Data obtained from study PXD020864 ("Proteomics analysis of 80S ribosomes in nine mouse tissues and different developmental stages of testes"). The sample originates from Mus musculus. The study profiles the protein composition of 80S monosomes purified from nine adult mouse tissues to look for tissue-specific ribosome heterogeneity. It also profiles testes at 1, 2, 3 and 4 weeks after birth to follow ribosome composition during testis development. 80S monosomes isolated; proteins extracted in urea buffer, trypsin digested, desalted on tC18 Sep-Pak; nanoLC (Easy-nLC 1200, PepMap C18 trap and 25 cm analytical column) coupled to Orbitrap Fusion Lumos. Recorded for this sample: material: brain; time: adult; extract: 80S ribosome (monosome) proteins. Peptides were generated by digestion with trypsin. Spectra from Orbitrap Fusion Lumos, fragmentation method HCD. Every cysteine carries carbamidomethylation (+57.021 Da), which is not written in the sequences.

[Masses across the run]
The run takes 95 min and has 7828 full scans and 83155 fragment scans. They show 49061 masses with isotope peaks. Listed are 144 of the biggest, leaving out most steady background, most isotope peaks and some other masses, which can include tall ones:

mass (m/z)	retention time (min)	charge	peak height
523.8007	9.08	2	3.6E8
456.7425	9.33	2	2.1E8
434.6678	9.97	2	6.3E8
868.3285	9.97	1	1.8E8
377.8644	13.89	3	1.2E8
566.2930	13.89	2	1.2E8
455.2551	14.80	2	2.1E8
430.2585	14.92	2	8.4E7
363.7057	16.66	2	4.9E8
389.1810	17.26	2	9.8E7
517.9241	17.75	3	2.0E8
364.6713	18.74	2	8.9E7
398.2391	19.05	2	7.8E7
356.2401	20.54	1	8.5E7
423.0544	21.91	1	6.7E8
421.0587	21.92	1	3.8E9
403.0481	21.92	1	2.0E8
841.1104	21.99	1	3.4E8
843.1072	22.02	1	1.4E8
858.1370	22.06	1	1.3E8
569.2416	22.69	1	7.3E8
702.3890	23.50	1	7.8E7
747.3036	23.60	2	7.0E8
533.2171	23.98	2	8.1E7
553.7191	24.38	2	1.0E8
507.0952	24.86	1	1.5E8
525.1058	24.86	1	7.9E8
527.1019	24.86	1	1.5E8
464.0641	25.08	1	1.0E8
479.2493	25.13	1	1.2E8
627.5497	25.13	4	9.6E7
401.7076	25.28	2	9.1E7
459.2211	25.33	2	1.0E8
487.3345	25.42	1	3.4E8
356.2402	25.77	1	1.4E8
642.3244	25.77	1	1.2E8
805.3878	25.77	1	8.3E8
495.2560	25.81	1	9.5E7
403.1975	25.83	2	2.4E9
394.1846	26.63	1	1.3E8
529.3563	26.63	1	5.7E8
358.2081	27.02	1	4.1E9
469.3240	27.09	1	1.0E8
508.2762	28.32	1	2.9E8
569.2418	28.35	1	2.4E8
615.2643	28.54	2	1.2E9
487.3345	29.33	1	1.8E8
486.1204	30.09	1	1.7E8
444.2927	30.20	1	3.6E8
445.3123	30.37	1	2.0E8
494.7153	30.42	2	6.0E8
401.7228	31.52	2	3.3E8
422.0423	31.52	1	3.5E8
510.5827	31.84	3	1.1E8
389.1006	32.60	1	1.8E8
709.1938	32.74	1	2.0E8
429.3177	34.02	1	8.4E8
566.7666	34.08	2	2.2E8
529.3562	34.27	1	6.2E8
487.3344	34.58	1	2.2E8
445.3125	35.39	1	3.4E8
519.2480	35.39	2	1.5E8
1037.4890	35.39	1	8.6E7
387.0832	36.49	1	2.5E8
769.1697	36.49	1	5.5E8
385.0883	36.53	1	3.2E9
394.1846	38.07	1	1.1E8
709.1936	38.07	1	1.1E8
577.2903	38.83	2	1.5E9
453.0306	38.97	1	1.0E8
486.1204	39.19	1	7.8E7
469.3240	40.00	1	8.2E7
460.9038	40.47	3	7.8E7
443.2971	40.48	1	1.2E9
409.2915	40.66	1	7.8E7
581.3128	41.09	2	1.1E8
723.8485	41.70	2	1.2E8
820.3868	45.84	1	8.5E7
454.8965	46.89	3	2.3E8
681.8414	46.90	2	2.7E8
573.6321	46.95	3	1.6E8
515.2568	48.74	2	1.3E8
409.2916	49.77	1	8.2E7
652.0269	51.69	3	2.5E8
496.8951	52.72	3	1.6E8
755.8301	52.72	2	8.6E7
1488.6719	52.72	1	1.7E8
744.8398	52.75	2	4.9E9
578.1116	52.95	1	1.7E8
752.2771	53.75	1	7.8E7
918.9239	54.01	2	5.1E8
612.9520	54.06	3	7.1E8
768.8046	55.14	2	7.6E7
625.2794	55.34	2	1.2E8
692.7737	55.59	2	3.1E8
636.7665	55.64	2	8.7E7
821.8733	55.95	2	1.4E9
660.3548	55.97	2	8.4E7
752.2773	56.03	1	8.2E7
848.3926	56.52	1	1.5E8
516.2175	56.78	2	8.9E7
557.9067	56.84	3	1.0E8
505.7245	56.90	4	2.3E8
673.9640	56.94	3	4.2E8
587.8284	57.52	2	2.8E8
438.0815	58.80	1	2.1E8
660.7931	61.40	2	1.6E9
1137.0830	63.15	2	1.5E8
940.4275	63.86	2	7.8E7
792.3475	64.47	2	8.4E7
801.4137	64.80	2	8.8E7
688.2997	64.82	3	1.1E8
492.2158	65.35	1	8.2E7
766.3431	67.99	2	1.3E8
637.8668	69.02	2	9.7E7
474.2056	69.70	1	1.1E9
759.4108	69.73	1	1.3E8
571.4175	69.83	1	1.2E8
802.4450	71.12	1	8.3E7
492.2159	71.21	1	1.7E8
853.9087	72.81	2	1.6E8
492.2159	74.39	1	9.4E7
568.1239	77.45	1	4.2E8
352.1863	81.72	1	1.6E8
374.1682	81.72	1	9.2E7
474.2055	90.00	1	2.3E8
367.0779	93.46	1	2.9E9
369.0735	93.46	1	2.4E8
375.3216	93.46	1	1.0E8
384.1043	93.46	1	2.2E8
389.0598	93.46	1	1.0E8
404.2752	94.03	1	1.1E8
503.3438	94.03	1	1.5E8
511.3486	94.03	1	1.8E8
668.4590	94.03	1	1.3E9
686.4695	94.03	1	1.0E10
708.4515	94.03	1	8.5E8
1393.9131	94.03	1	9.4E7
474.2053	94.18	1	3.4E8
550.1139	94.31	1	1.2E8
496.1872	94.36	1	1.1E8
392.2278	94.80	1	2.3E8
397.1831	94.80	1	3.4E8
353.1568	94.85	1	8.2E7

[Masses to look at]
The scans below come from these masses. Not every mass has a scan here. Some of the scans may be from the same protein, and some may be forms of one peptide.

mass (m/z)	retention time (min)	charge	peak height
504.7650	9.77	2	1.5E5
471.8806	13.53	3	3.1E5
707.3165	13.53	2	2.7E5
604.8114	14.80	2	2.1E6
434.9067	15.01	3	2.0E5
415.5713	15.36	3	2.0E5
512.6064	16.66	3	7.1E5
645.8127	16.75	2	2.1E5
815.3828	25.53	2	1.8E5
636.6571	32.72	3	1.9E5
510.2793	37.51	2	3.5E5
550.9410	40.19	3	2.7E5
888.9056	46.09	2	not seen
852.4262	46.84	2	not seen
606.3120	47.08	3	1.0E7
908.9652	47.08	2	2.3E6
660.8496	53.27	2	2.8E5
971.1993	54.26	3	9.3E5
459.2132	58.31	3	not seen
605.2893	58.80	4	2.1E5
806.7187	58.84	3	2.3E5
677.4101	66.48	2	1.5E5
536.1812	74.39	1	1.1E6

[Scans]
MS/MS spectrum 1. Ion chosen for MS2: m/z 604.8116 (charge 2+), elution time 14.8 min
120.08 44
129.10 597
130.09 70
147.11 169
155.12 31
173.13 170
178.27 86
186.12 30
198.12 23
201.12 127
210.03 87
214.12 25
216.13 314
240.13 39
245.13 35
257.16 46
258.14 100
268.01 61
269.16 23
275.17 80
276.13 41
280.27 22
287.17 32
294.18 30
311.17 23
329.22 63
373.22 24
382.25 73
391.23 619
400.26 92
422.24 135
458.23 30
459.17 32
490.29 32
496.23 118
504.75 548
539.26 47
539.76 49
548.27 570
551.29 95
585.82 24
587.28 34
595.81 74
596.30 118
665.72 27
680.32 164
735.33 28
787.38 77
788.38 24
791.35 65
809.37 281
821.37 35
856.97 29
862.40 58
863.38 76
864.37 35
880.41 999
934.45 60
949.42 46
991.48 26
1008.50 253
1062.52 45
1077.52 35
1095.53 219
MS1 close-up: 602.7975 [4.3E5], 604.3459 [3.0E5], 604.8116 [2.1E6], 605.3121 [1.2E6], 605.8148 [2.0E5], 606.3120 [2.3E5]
Proposed sequence: ISKAEEEFQK - 99%
Peak assignments: 147.11 y1 | 275.17 y2 | 422.24 y3 | 551.29 y4 | 680.32 y5 | 809.37 y6 | 880.41 y7 | 1008.50 y8 | 504.75 y8 2+ | 1095.53 y9 | 548.27 y9 2+ | 201.12 b2 | 329.22 b3 | 400.26 b4 | 787.38 b7 | 934.45 b8 | 1062.52 b9 | 129.10 y1-H2O | 130.09 y1-NH3 | 257.16 y2-H2O | 258.14 y2-NH3 | 791.35 y6-H2O | 862.40 y7-H2O | 863.38 y7-NH3 | 991.48 y8-NH3 | 496.23 y8-NH3 2+ | 1077.52 y9-H2O | 539.26 y9-H2O 2+ | 539.76 y9-NH3 2+ | 382.25 b4-H2O | 173.13 a2 | 595.81 p-H2O 2+ | 596.30 p-NH3 2+ | 198.12 int(SK-H2O) | 216.13 int(SK) | 269.16 int(SKA-H2O) | 276.13 int(FQ) | 287.17 int(SKA) | 458.23 int(KAEE) | 459.17 int(AEEE) | 120.08 imm(F)

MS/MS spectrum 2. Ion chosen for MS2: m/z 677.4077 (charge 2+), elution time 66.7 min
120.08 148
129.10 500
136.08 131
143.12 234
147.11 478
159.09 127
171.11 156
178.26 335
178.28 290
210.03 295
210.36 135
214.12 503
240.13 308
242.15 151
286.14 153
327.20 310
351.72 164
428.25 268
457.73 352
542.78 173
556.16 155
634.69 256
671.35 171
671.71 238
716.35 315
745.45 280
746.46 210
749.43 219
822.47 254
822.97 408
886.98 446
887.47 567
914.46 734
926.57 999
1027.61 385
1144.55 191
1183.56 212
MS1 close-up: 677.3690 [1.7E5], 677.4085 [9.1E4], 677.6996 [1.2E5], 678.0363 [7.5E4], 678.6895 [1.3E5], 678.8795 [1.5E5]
Proposed sequence: unidentified

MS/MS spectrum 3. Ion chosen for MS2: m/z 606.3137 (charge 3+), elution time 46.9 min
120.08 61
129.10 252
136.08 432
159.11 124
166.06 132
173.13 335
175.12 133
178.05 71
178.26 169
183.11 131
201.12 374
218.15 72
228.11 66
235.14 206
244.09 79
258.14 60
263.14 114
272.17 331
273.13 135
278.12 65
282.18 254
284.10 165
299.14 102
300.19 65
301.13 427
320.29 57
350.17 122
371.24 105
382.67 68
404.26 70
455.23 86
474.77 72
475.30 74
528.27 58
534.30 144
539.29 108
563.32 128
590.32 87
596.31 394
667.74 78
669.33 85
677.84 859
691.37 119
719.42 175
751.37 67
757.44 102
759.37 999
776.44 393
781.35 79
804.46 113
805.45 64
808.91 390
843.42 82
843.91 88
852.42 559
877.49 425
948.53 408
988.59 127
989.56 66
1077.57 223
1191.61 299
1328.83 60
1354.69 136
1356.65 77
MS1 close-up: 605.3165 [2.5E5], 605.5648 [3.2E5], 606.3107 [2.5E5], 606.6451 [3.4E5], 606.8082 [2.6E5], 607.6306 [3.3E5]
Proposed sequence: ISVYYNEATGGKYVPR - 99%
Peak assignments: 175.12 y1 | 272.17 y2 | 371.24 y3 | 534.30 y4 | 719.42 y6 | 776.44 y7 | 877.49 y8 | 948.53 y9 | 474.77 y9 2+ | 1077.57 y10 | 539.29 y10 2+ | 1191.61 y11 | 596.31 y11 2+ | 1354.69 y12 | 677.84 y12 2+ | 759.37 y13 2+ | 808.91 y14 2+ | 852.42 y15 2+ | 201.12 b2 | 300.19 b3 | 669.33 y12-NH3 2+ | 843.42 y15-H2O 2+ | 843.91 y15-NH3 2+ | 183.11 b2-H2O | 282.18 b3-H2O | 173.13 a2 | 235.14 int(VY-CO) | 244.09 int(NE) | 263.14 int(VY) | 278.12 int(YN) | 350.17 int(SVY) | 136.08 imm(Y)

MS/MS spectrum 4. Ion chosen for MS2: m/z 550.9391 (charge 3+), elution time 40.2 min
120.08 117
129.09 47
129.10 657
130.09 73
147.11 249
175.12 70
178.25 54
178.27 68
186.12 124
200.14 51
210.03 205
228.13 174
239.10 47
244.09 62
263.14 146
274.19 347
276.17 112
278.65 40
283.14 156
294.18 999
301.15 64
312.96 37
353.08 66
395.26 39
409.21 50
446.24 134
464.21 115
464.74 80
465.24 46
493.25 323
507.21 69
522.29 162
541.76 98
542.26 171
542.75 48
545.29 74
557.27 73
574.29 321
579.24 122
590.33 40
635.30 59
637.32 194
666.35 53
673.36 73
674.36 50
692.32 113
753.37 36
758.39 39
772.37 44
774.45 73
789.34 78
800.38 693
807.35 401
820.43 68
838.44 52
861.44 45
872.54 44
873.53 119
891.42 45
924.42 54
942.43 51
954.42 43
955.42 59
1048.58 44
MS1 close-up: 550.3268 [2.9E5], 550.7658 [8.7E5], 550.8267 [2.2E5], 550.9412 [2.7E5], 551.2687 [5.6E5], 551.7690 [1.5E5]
Proposed sequence: ENAEKFASTVQGDVR - 99%
Peak assignments: 175.12 y1 | 274.19 y2 | 446.24 y4 | 574.29 y5 | 673.36 y6 | 861.44 y8 | 244.09 b2 | 557.27 y5-NH3 | 278.65 y5-H2O 2+ | 120.08 imm(F)

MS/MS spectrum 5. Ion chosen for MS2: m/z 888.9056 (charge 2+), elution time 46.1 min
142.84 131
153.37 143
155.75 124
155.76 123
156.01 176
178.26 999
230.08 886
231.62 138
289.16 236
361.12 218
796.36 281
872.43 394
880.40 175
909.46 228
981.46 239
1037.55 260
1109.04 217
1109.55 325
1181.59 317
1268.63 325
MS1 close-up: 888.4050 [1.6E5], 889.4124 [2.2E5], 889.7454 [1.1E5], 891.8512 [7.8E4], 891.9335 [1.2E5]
Proposed sequence: DNMFSGSKINYTENR via the M+1 peak - 99%
Peak assignments: 289.16 y2 | 796.36 y6 | 909.46 y7 | 1037.55 y8 | 1181.59 y10 | 1268.63 y11 | 230.08 b2 | 361.12 b3

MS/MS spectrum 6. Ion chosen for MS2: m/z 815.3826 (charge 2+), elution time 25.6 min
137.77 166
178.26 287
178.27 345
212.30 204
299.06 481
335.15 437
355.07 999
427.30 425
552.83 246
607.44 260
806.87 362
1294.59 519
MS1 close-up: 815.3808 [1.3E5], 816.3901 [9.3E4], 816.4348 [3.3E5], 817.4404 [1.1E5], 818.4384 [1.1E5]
Proposed sequence: no peptide assigned

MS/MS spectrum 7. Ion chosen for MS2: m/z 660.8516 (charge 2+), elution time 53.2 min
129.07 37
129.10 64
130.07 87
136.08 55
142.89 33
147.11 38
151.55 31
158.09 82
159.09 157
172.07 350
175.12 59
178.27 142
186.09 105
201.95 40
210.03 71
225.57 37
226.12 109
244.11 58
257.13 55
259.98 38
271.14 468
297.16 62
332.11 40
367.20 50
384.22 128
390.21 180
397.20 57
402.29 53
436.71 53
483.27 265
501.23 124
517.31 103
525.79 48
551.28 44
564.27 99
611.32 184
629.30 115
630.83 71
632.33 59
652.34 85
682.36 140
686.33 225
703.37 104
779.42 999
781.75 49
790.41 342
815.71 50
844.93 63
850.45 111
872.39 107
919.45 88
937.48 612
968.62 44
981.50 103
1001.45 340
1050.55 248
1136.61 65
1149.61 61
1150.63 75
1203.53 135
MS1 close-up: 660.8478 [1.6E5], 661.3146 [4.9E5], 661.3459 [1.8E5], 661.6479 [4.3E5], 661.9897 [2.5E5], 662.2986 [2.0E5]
Proposed sequence: [+43.0058]-QVLFSADDRVK - 90%
Peak assignments: 147.11 y1 | 402.29 y3 | 517.31 y4 | 632.33 y5 | 703.37 y6 | 790.41 y7 | 937.48 y8 | 1050.55 y9 | 525.79 y9 2+ | 1149.61 y10 | 172.07 b1 | 271.14 b2 | 384.22 b3 | 129.10 y1-H2O | 919.45 y8-H2O | 367.20 b3-NH3 | 652.34 p-NH3 2+

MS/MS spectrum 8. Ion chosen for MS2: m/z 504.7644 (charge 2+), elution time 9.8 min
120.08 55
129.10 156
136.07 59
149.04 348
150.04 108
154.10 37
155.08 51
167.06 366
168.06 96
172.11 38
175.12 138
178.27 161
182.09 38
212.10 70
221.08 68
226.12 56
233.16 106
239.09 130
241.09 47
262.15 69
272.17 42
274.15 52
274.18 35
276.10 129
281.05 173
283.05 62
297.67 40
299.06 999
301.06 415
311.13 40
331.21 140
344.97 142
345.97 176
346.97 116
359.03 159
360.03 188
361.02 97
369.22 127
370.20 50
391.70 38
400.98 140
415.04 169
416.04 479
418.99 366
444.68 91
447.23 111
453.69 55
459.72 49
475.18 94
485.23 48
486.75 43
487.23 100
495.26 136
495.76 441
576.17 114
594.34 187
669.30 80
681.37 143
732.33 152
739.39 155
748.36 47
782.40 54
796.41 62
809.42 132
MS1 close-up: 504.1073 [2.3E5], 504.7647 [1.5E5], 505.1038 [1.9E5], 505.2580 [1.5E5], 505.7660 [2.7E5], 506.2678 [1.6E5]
Proposed sequence: QAQSPQPPR - 99%
Peak assignments: 175.12 y1 | 272.17 y2 | 369.22 y3 | 594.34 y5 | 297.67 y5 2+ | 681.37 y6 | 809.42 y7 | 182.09 b2-H2O | 311.13 b3-NH3 | 172.11 a2 | 495.76 p-H2O 2+

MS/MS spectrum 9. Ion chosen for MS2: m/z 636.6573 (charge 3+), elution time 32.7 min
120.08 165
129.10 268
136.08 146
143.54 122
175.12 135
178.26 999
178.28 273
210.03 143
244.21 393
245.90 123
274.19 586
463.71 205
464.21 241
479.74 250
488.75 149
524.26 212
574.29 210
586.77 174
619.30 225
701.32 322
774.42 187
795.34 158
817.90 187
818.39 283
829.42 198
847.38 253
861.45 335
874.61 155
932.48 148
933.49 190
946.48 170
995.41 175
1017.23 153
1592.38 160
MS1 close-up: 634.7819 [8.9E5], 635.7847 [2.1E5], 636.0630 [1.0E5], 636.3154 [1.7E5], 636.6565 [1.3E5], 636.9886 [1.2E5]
Against scan 4, this peptide measures about 257.15 Da heavier. Shared peaks include scan 4's y1, y2, y5 and y8.
Proposed sequence: TRENAEKFASTVQGDVR - 99%
Peak assignments: 175.12 y1 | 274.19 y2 | 574.29 y5 | 774.42 y7 | 861.45 y8 | 932.48 y9 | 701.32 b6 | 829.42 b7 | 488.75 b8 2+ | 524.26 b9 2+ | 817.90 b15 2+ | 479.74 b8-H2O 2+ | 120.08 imm(F) | 818.39 b15 2+ 13C

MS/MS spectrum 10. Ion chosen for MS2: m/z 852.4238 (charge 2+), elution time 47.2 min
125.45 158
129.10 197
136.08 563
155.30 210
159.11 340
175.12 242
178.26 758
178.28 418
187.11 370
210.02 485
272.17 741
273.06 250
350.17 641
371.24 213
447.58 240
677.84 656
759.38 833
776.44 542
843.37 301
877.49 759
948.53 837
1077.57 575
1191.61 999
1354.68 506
Compared with scan 3, this peptide measures about 113.09 Da lighter. Shared peaks include that scan's y7, y8, y9, y10, y11, y12, y12 2+ and y13 2+. Shifted by that mass: that scan's b3 to 187.11 (b2 here).
Proposed sequence: SVYYNEATGGKYVPR - 99%
Peak assignments: 175.12 y1 | 272.17 y2 | 371.24 y3 | 776.44 y7 | 877.49 y8 | 948.53 y9 | 1077.57 y10 | 1191.61 y11 | 1354.68 y12 | 677.84 y12 2+ | 759.38 y13 2+ | 187.11 b2 | 350.17 b3 | 159.11 a2 | 136.08 imm(Y)

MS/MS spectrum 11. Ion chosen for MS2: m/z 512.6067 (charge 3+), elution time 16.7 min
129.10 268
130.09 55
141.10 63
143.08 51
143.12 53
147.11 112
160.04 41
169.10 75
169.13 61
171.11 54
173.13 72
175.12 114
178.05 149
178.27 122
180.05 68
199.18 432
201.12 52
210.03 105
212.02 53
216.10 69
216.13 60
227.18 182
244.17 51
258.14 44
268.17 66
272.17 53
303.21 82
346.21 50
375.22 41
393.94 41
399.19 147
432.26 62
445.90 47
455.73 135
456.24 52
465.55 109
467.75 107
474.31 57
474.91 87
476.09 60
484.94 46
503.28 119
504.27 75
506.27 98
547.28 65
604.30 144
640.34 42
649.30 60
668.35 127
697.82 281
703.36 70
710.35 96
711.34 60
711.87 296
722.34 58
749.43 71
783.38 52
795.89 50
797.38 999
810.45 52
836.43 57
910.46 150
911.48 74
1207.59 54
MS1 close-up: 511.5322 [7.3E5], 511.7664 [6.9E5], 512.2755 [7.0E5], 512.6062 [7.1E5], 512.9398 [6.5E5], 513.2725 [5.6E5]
Compared with scan 1, this peptide measures about 327.19 Da heavier. The peaks in common include scan 1's b2 and y1. Shifted by that mass, divided by the ion's charge: that scan's y3 to 749.43 (y6 here), y7 to 1207.59 (y10 here), y8 2+ to 668.35 (y11 2+ here), y9 2+ to 711.87 (y12 2+ here).
Proposed sequence: ISKAEEEFQKAQK - 99%
Peak assignments: 147.11 y1 | 346.21 y3 | 474.31 y4 | 749.43 y6 | 375.22 y6 2+ | 504.27 y8 2+ | 1207.59 y10 | 604.30 y10 2+ | 668.35 y11 2+ | 445.90 y11 3+ | 711.87 y12 2+ | 474.91 y12 3+ | 201.12 b2 | 129.10 y1-H2O | 130.09 y1-NH3 | 258.14 y2-NH3 | 703.36 y12-NH3 2+ | 640.34 b6-H2O | 173.13 a2

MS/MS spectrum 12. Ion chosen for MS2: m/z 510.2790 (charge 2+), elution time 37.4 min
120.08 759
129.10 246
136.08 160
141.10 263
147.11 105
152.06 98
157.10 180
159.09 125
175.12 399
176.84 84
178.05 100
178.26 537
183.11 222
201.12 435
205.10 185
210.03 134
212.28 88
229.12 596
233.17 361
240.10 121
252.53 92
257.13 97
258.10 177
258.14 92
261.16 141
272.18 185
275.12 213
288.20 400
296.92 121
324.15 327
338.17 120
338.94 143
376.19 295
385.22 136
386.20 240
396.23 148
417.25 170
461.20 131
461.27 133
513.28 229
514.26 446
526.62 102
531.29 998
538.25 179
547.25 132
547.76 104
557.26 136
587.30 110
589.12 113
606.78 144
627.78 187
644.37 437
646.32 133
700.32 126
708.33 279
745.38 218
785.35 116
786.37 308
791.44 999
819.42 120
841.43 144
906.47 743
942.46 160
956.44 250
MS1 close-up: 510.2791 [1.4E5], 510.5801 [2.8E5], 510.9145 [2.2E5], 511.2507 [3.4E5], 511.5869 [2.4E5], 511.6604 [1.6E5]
Proposed sequence: LDFIQQQK - 99%
Peak assignments: 147.11 y1 | 531.29 y4 | 644.37 y5 | 791.44 y6 | 396.23 y6 2+ | 906.47 y7 | 229.12 b2 | 376.19 b3 | 745.38 b6 | 129.10 y1-H2O | 258.14 y2-NH3 | 385.22 y3-H2O | 386.20 y3-NH3 | 513.28 y4-H2O | 514.26 y4-NH3 | 201.12 a2 | 233.17 int(FI-CO) | 257.13 int(QQ) | 261.16 int(FI) | 120.08 imm(F)

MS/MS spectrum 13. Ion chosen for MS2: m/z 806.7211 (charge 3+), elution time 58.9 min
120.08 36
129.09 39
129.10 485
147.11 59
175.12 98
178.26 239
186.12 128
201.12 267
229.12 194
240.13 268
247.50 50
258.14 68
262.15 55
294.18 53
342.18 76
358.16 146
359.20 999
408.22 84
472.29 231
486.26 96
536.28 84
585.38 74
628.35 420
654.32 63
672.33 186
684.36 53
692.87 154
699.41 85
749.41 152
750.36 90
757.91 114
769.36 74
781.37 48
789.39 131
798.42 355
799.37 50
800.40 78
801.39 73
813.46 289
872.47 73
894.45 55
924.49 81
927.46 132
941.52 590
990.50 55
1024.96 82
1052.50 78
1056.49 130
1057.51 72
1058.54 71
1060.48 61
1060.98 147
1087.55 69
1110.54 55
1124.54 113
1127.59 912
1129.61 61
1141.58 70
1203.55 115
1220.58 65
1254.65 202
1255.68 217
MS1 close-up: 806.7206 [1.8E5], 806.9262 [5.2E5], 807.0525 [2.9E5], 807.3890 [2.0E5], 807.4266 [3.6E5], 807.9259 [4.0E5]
Proposed sequence: LGKADETKDEQFEEYVQNFK - 90%
Peak assignments: 147.11 y1 | 294.18 y2 | 408.22 y3 | 536.28 y4 | 798.42 y6 | 927.46 y7 | 1056.49 y8 | 1203.55 y9 | 1024.96 y16 2+ | 1060.48 y17 2+ | 1124.54 y18 2+ | 1087.55 b10 | 129.10 y1-H2O | 120.08 imm(F) | 1060.98 y17 2+ 13C
Further peaks fit a co-eluting peptide: DLEKWQNNLLPSR, 2+, precursor 806.93. Ions: 175.12 y1 | 229.12 b2 | 262.15 y2 | 358.16 b3 | 359.20 y3 | 472.29 y4 | 672.33 b5 | 699.41 y6 | 813.46 y7 | 1127.59 y9 | 1254.65 b10

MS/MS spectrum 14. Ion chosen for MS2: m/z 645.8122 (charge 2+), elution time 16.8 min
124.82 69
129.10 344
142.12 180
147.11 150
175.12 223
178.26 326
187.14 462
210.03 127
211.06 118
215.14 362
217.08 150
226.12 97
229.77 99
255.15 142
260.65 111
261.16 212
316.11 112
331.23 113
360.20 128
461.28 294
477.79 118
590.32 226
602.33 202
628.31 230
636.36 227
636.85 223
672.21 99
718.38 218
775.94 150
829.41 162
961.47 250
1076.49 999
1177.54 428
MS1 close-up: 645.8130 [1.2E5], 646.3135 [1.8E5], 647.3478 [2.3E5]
Proposed sequence: ITDDQQESLNK - 99%
Peak assignments: 147.11 y1 | 261.16 y2 | 461.28 y4 | 590.32 y5 | 718.38 y6 | 961.47 y8 | 1076.49 y9 | 1177.54 y10 | 215.14 b2 | 129.10 y1-H2O | 829.41 y7-NH3 | 187.14 a2

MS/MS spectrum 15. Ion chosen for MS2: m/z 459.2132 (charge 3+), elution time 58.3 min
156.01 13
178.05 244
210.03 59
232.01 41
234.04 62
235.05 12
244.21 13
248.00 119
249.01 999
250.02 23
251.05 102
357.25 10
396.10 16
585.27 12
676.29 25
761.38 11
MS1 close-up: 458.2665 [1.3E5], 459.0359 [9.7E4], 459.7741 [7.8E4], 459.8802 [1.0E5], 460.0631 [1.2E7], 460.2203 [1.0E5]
Proposed sequence: MWGLAEFHCPK - 60% or another sequence or form - 40%
Peak assignments: nothing assigned

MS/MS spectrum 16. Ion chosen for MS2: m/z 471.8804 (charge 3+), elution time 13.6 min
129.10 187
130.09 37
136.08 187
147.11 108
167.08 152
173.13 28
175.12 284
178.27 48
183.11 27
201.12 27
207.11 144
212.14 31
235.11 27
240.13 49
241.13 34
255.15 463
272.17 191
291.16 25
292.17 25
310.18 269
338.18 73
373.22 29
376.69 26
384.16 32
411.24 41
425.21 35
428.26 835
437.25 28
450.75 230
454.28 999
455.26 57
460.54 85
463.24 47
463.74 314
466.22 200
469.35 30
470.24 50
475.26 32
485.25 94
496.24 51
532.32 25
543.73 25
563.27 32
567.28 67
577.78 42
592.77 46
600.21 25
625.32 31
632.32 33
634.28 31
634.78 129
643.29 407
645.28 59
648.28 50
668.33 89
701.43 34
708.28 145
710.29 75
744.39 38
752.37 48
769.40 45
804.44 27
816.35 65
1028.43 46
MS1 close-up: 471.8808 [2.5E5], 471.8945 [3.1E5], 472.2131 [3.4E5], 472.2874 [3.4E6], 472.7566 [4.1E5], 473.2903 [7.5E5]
Proposed sequence: QMNDEKTAADYK - 99%
Peak assignments: 147.11 y1 | 310.18 y2 | 425.21 y3 | 496.24 y4 | 567.28 y5 | 668.33 y6 | 463.24 y8 2+ | 577.78 y10 2+ | 643.29 y11 2+ | 129.10 y1-H2O | 130.09 y1-NH3 | 292.17 y2-H2O | 634.28 y11-H2O 2+ | 634.78 y11-NH3 2+ | 600.21 b5-H2O | 543.73 b10-H2O 2+ | 136.08 imm(Y)

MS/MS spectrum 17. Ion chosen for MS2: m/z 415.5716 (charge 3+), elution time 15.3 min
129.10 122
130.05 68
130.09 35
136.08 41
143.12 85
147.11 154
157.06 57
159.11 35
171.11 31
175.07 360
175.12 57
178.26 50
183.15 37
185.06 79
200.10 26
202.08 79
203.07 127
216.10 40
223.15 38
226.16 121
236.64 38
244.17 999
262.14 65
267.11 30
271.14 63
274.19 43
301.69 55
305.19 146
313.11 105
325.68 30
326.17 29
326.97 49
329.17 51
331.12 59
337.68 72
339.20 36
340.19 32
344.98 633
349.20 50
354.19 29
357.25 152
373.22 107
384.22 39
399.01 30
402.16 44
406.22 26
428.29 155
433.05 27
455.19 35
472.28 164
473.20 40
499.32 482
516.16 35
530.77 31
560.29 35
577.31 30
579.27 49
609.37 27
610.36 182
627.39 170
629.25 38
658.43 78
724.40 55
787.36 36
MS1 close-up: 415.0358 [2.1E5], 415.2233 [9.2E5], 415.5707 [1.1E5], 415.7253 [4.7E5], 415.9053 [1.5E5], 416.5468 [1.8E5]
Proposed sequence: KRYEPVPLDK - 90%
Peak assignments: 147.11 y1 | 262.14 y2 | 472.28 y4 | 236.64 y4 2+ | 577.31 b4 | 337.68 b5 2+ | 129.10 y1-H2O | 130.09 y1-NH3 | 560.29 b4-NH3 | 329.17 b5-NH3 2+ | 136.08 imm(Y)
Further peaks fit a co-eluting peptide: DSQAALPK, 2+, precursor 415.22. Ions: 203.07 b2 | 244.17 y2 | 331.12 b3 | 357.25 y3 | 402.16 b4 | 428.29 y4 | 473.20 b5 | 499.32 y5 | 627.39 y6

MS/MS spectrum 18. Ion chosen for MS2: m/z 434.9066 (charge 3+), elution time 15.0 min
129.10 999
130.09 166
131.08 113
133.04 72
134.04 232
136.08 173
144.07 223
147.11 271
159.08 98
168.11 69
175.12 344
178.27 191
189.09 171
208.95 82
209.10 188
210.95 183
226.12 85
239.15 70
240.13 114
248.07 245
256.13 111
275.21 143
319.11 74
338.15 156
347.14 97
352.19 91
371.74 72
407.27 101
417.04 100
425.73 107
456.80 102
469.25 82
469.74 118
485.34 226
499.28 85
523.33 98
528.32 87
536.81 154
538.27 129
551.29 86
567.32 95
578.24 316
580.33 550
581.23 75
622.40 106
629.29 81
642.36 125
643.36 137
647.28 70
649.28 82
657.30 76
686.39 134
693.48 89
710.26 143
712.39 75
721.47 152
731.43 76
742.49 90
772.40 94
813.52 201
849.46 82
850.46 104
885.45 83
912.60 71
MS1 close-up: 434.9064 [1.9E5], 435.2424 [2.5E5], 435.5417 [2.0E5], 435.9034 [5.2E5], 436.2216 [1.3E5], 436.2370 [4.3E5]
Proposed sequence: [+42.0106]-TSCVAKEPIKK - 99%
Peak assignments: 147.11 y1 | 275.21 y2 | 485.34 y4 | 742.49 y6 | 371.74 y6 2+ | 813.52 y7 | 407.27 y7 2+ | 912.60 y8 | 456.80 y8 2+ | 536.81 y9 2+ | 580.33 y10 2+ | 144.07 b1 | 129.10 y1-H2O | 130.09 y1-NH3 | 347.14 int(SCV) | 133.04 imm(C(cam))

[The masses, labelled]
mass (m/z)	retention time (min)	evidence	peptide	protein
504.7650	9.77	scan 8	QAQSPQPPR	Syn3
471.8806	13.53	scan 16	QMNDEKTAADYK	Nedd8
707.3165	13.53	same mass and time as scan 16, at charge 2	QMNDEKTAADYK	Nedd8
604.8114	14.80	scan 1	ISKAEEEFQK	Amph
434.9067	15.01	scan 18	[+42.0106]-TSCVAKEPIKK	Aspa
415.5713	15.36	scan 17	KRYEPVPLDK	Shfl
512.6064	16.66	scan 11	ISKAEEEFQKAQK	Amph
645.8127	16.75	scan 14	ITDDQQESLNK	Ssb
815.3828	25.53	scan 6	not assigned	-
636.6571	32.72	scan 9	TRENAEKFASTVQGDVR	Crym
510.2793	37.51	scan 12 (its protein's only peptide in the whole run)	LDFIQQQK	Omp (rests on one peptide)
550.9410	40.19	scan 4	ENAEKFASTVQGDVR	Crym
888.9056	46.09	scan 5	DNMFSGSKINYTENR via the M+1 peak	Gpi
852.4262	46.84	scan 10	SVYYNEATGGKYVPR	Tubb5
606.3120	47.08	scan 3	ISVYYNEATGGKYVPR	Tubb5
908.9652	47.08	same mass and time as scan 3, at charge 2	ISVYYNEATGGKYVPR	Tubb5
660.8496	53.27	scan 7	[+43.0058]-QVLFSADDRVK	Aldoc
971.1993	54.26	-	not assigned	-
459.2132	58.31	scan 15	MWGLAEFHCPK (uncertain)	Shfl, if the peptide is right
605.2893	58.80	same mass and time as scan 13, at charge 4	LGKADETKDEQFEEYVQNFK	Amph
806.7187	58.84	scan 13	LGKADETKDEQFEEYVQNFK	Amph
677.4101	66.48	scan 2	not assigned	-
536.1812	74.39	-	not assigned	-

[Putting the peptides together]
- Scans 1, 11 and 13: 3 peptides of Amphiphysin (Amph, Q7TQF7). These scans cover residues 28-47 and 166-178 of its 686 residues.
- Scans 3 and 10: 2 peptides of Tubulin beta-5 chain (Tubb5, P99024). These scans cover residues 47-62 of its 444 residues.
- Scans 4 and 9: 2 peptides of Ketimine reductase mu-crystallin (Crym, O54983). These scans cover residues 169-185 of its 313 residues.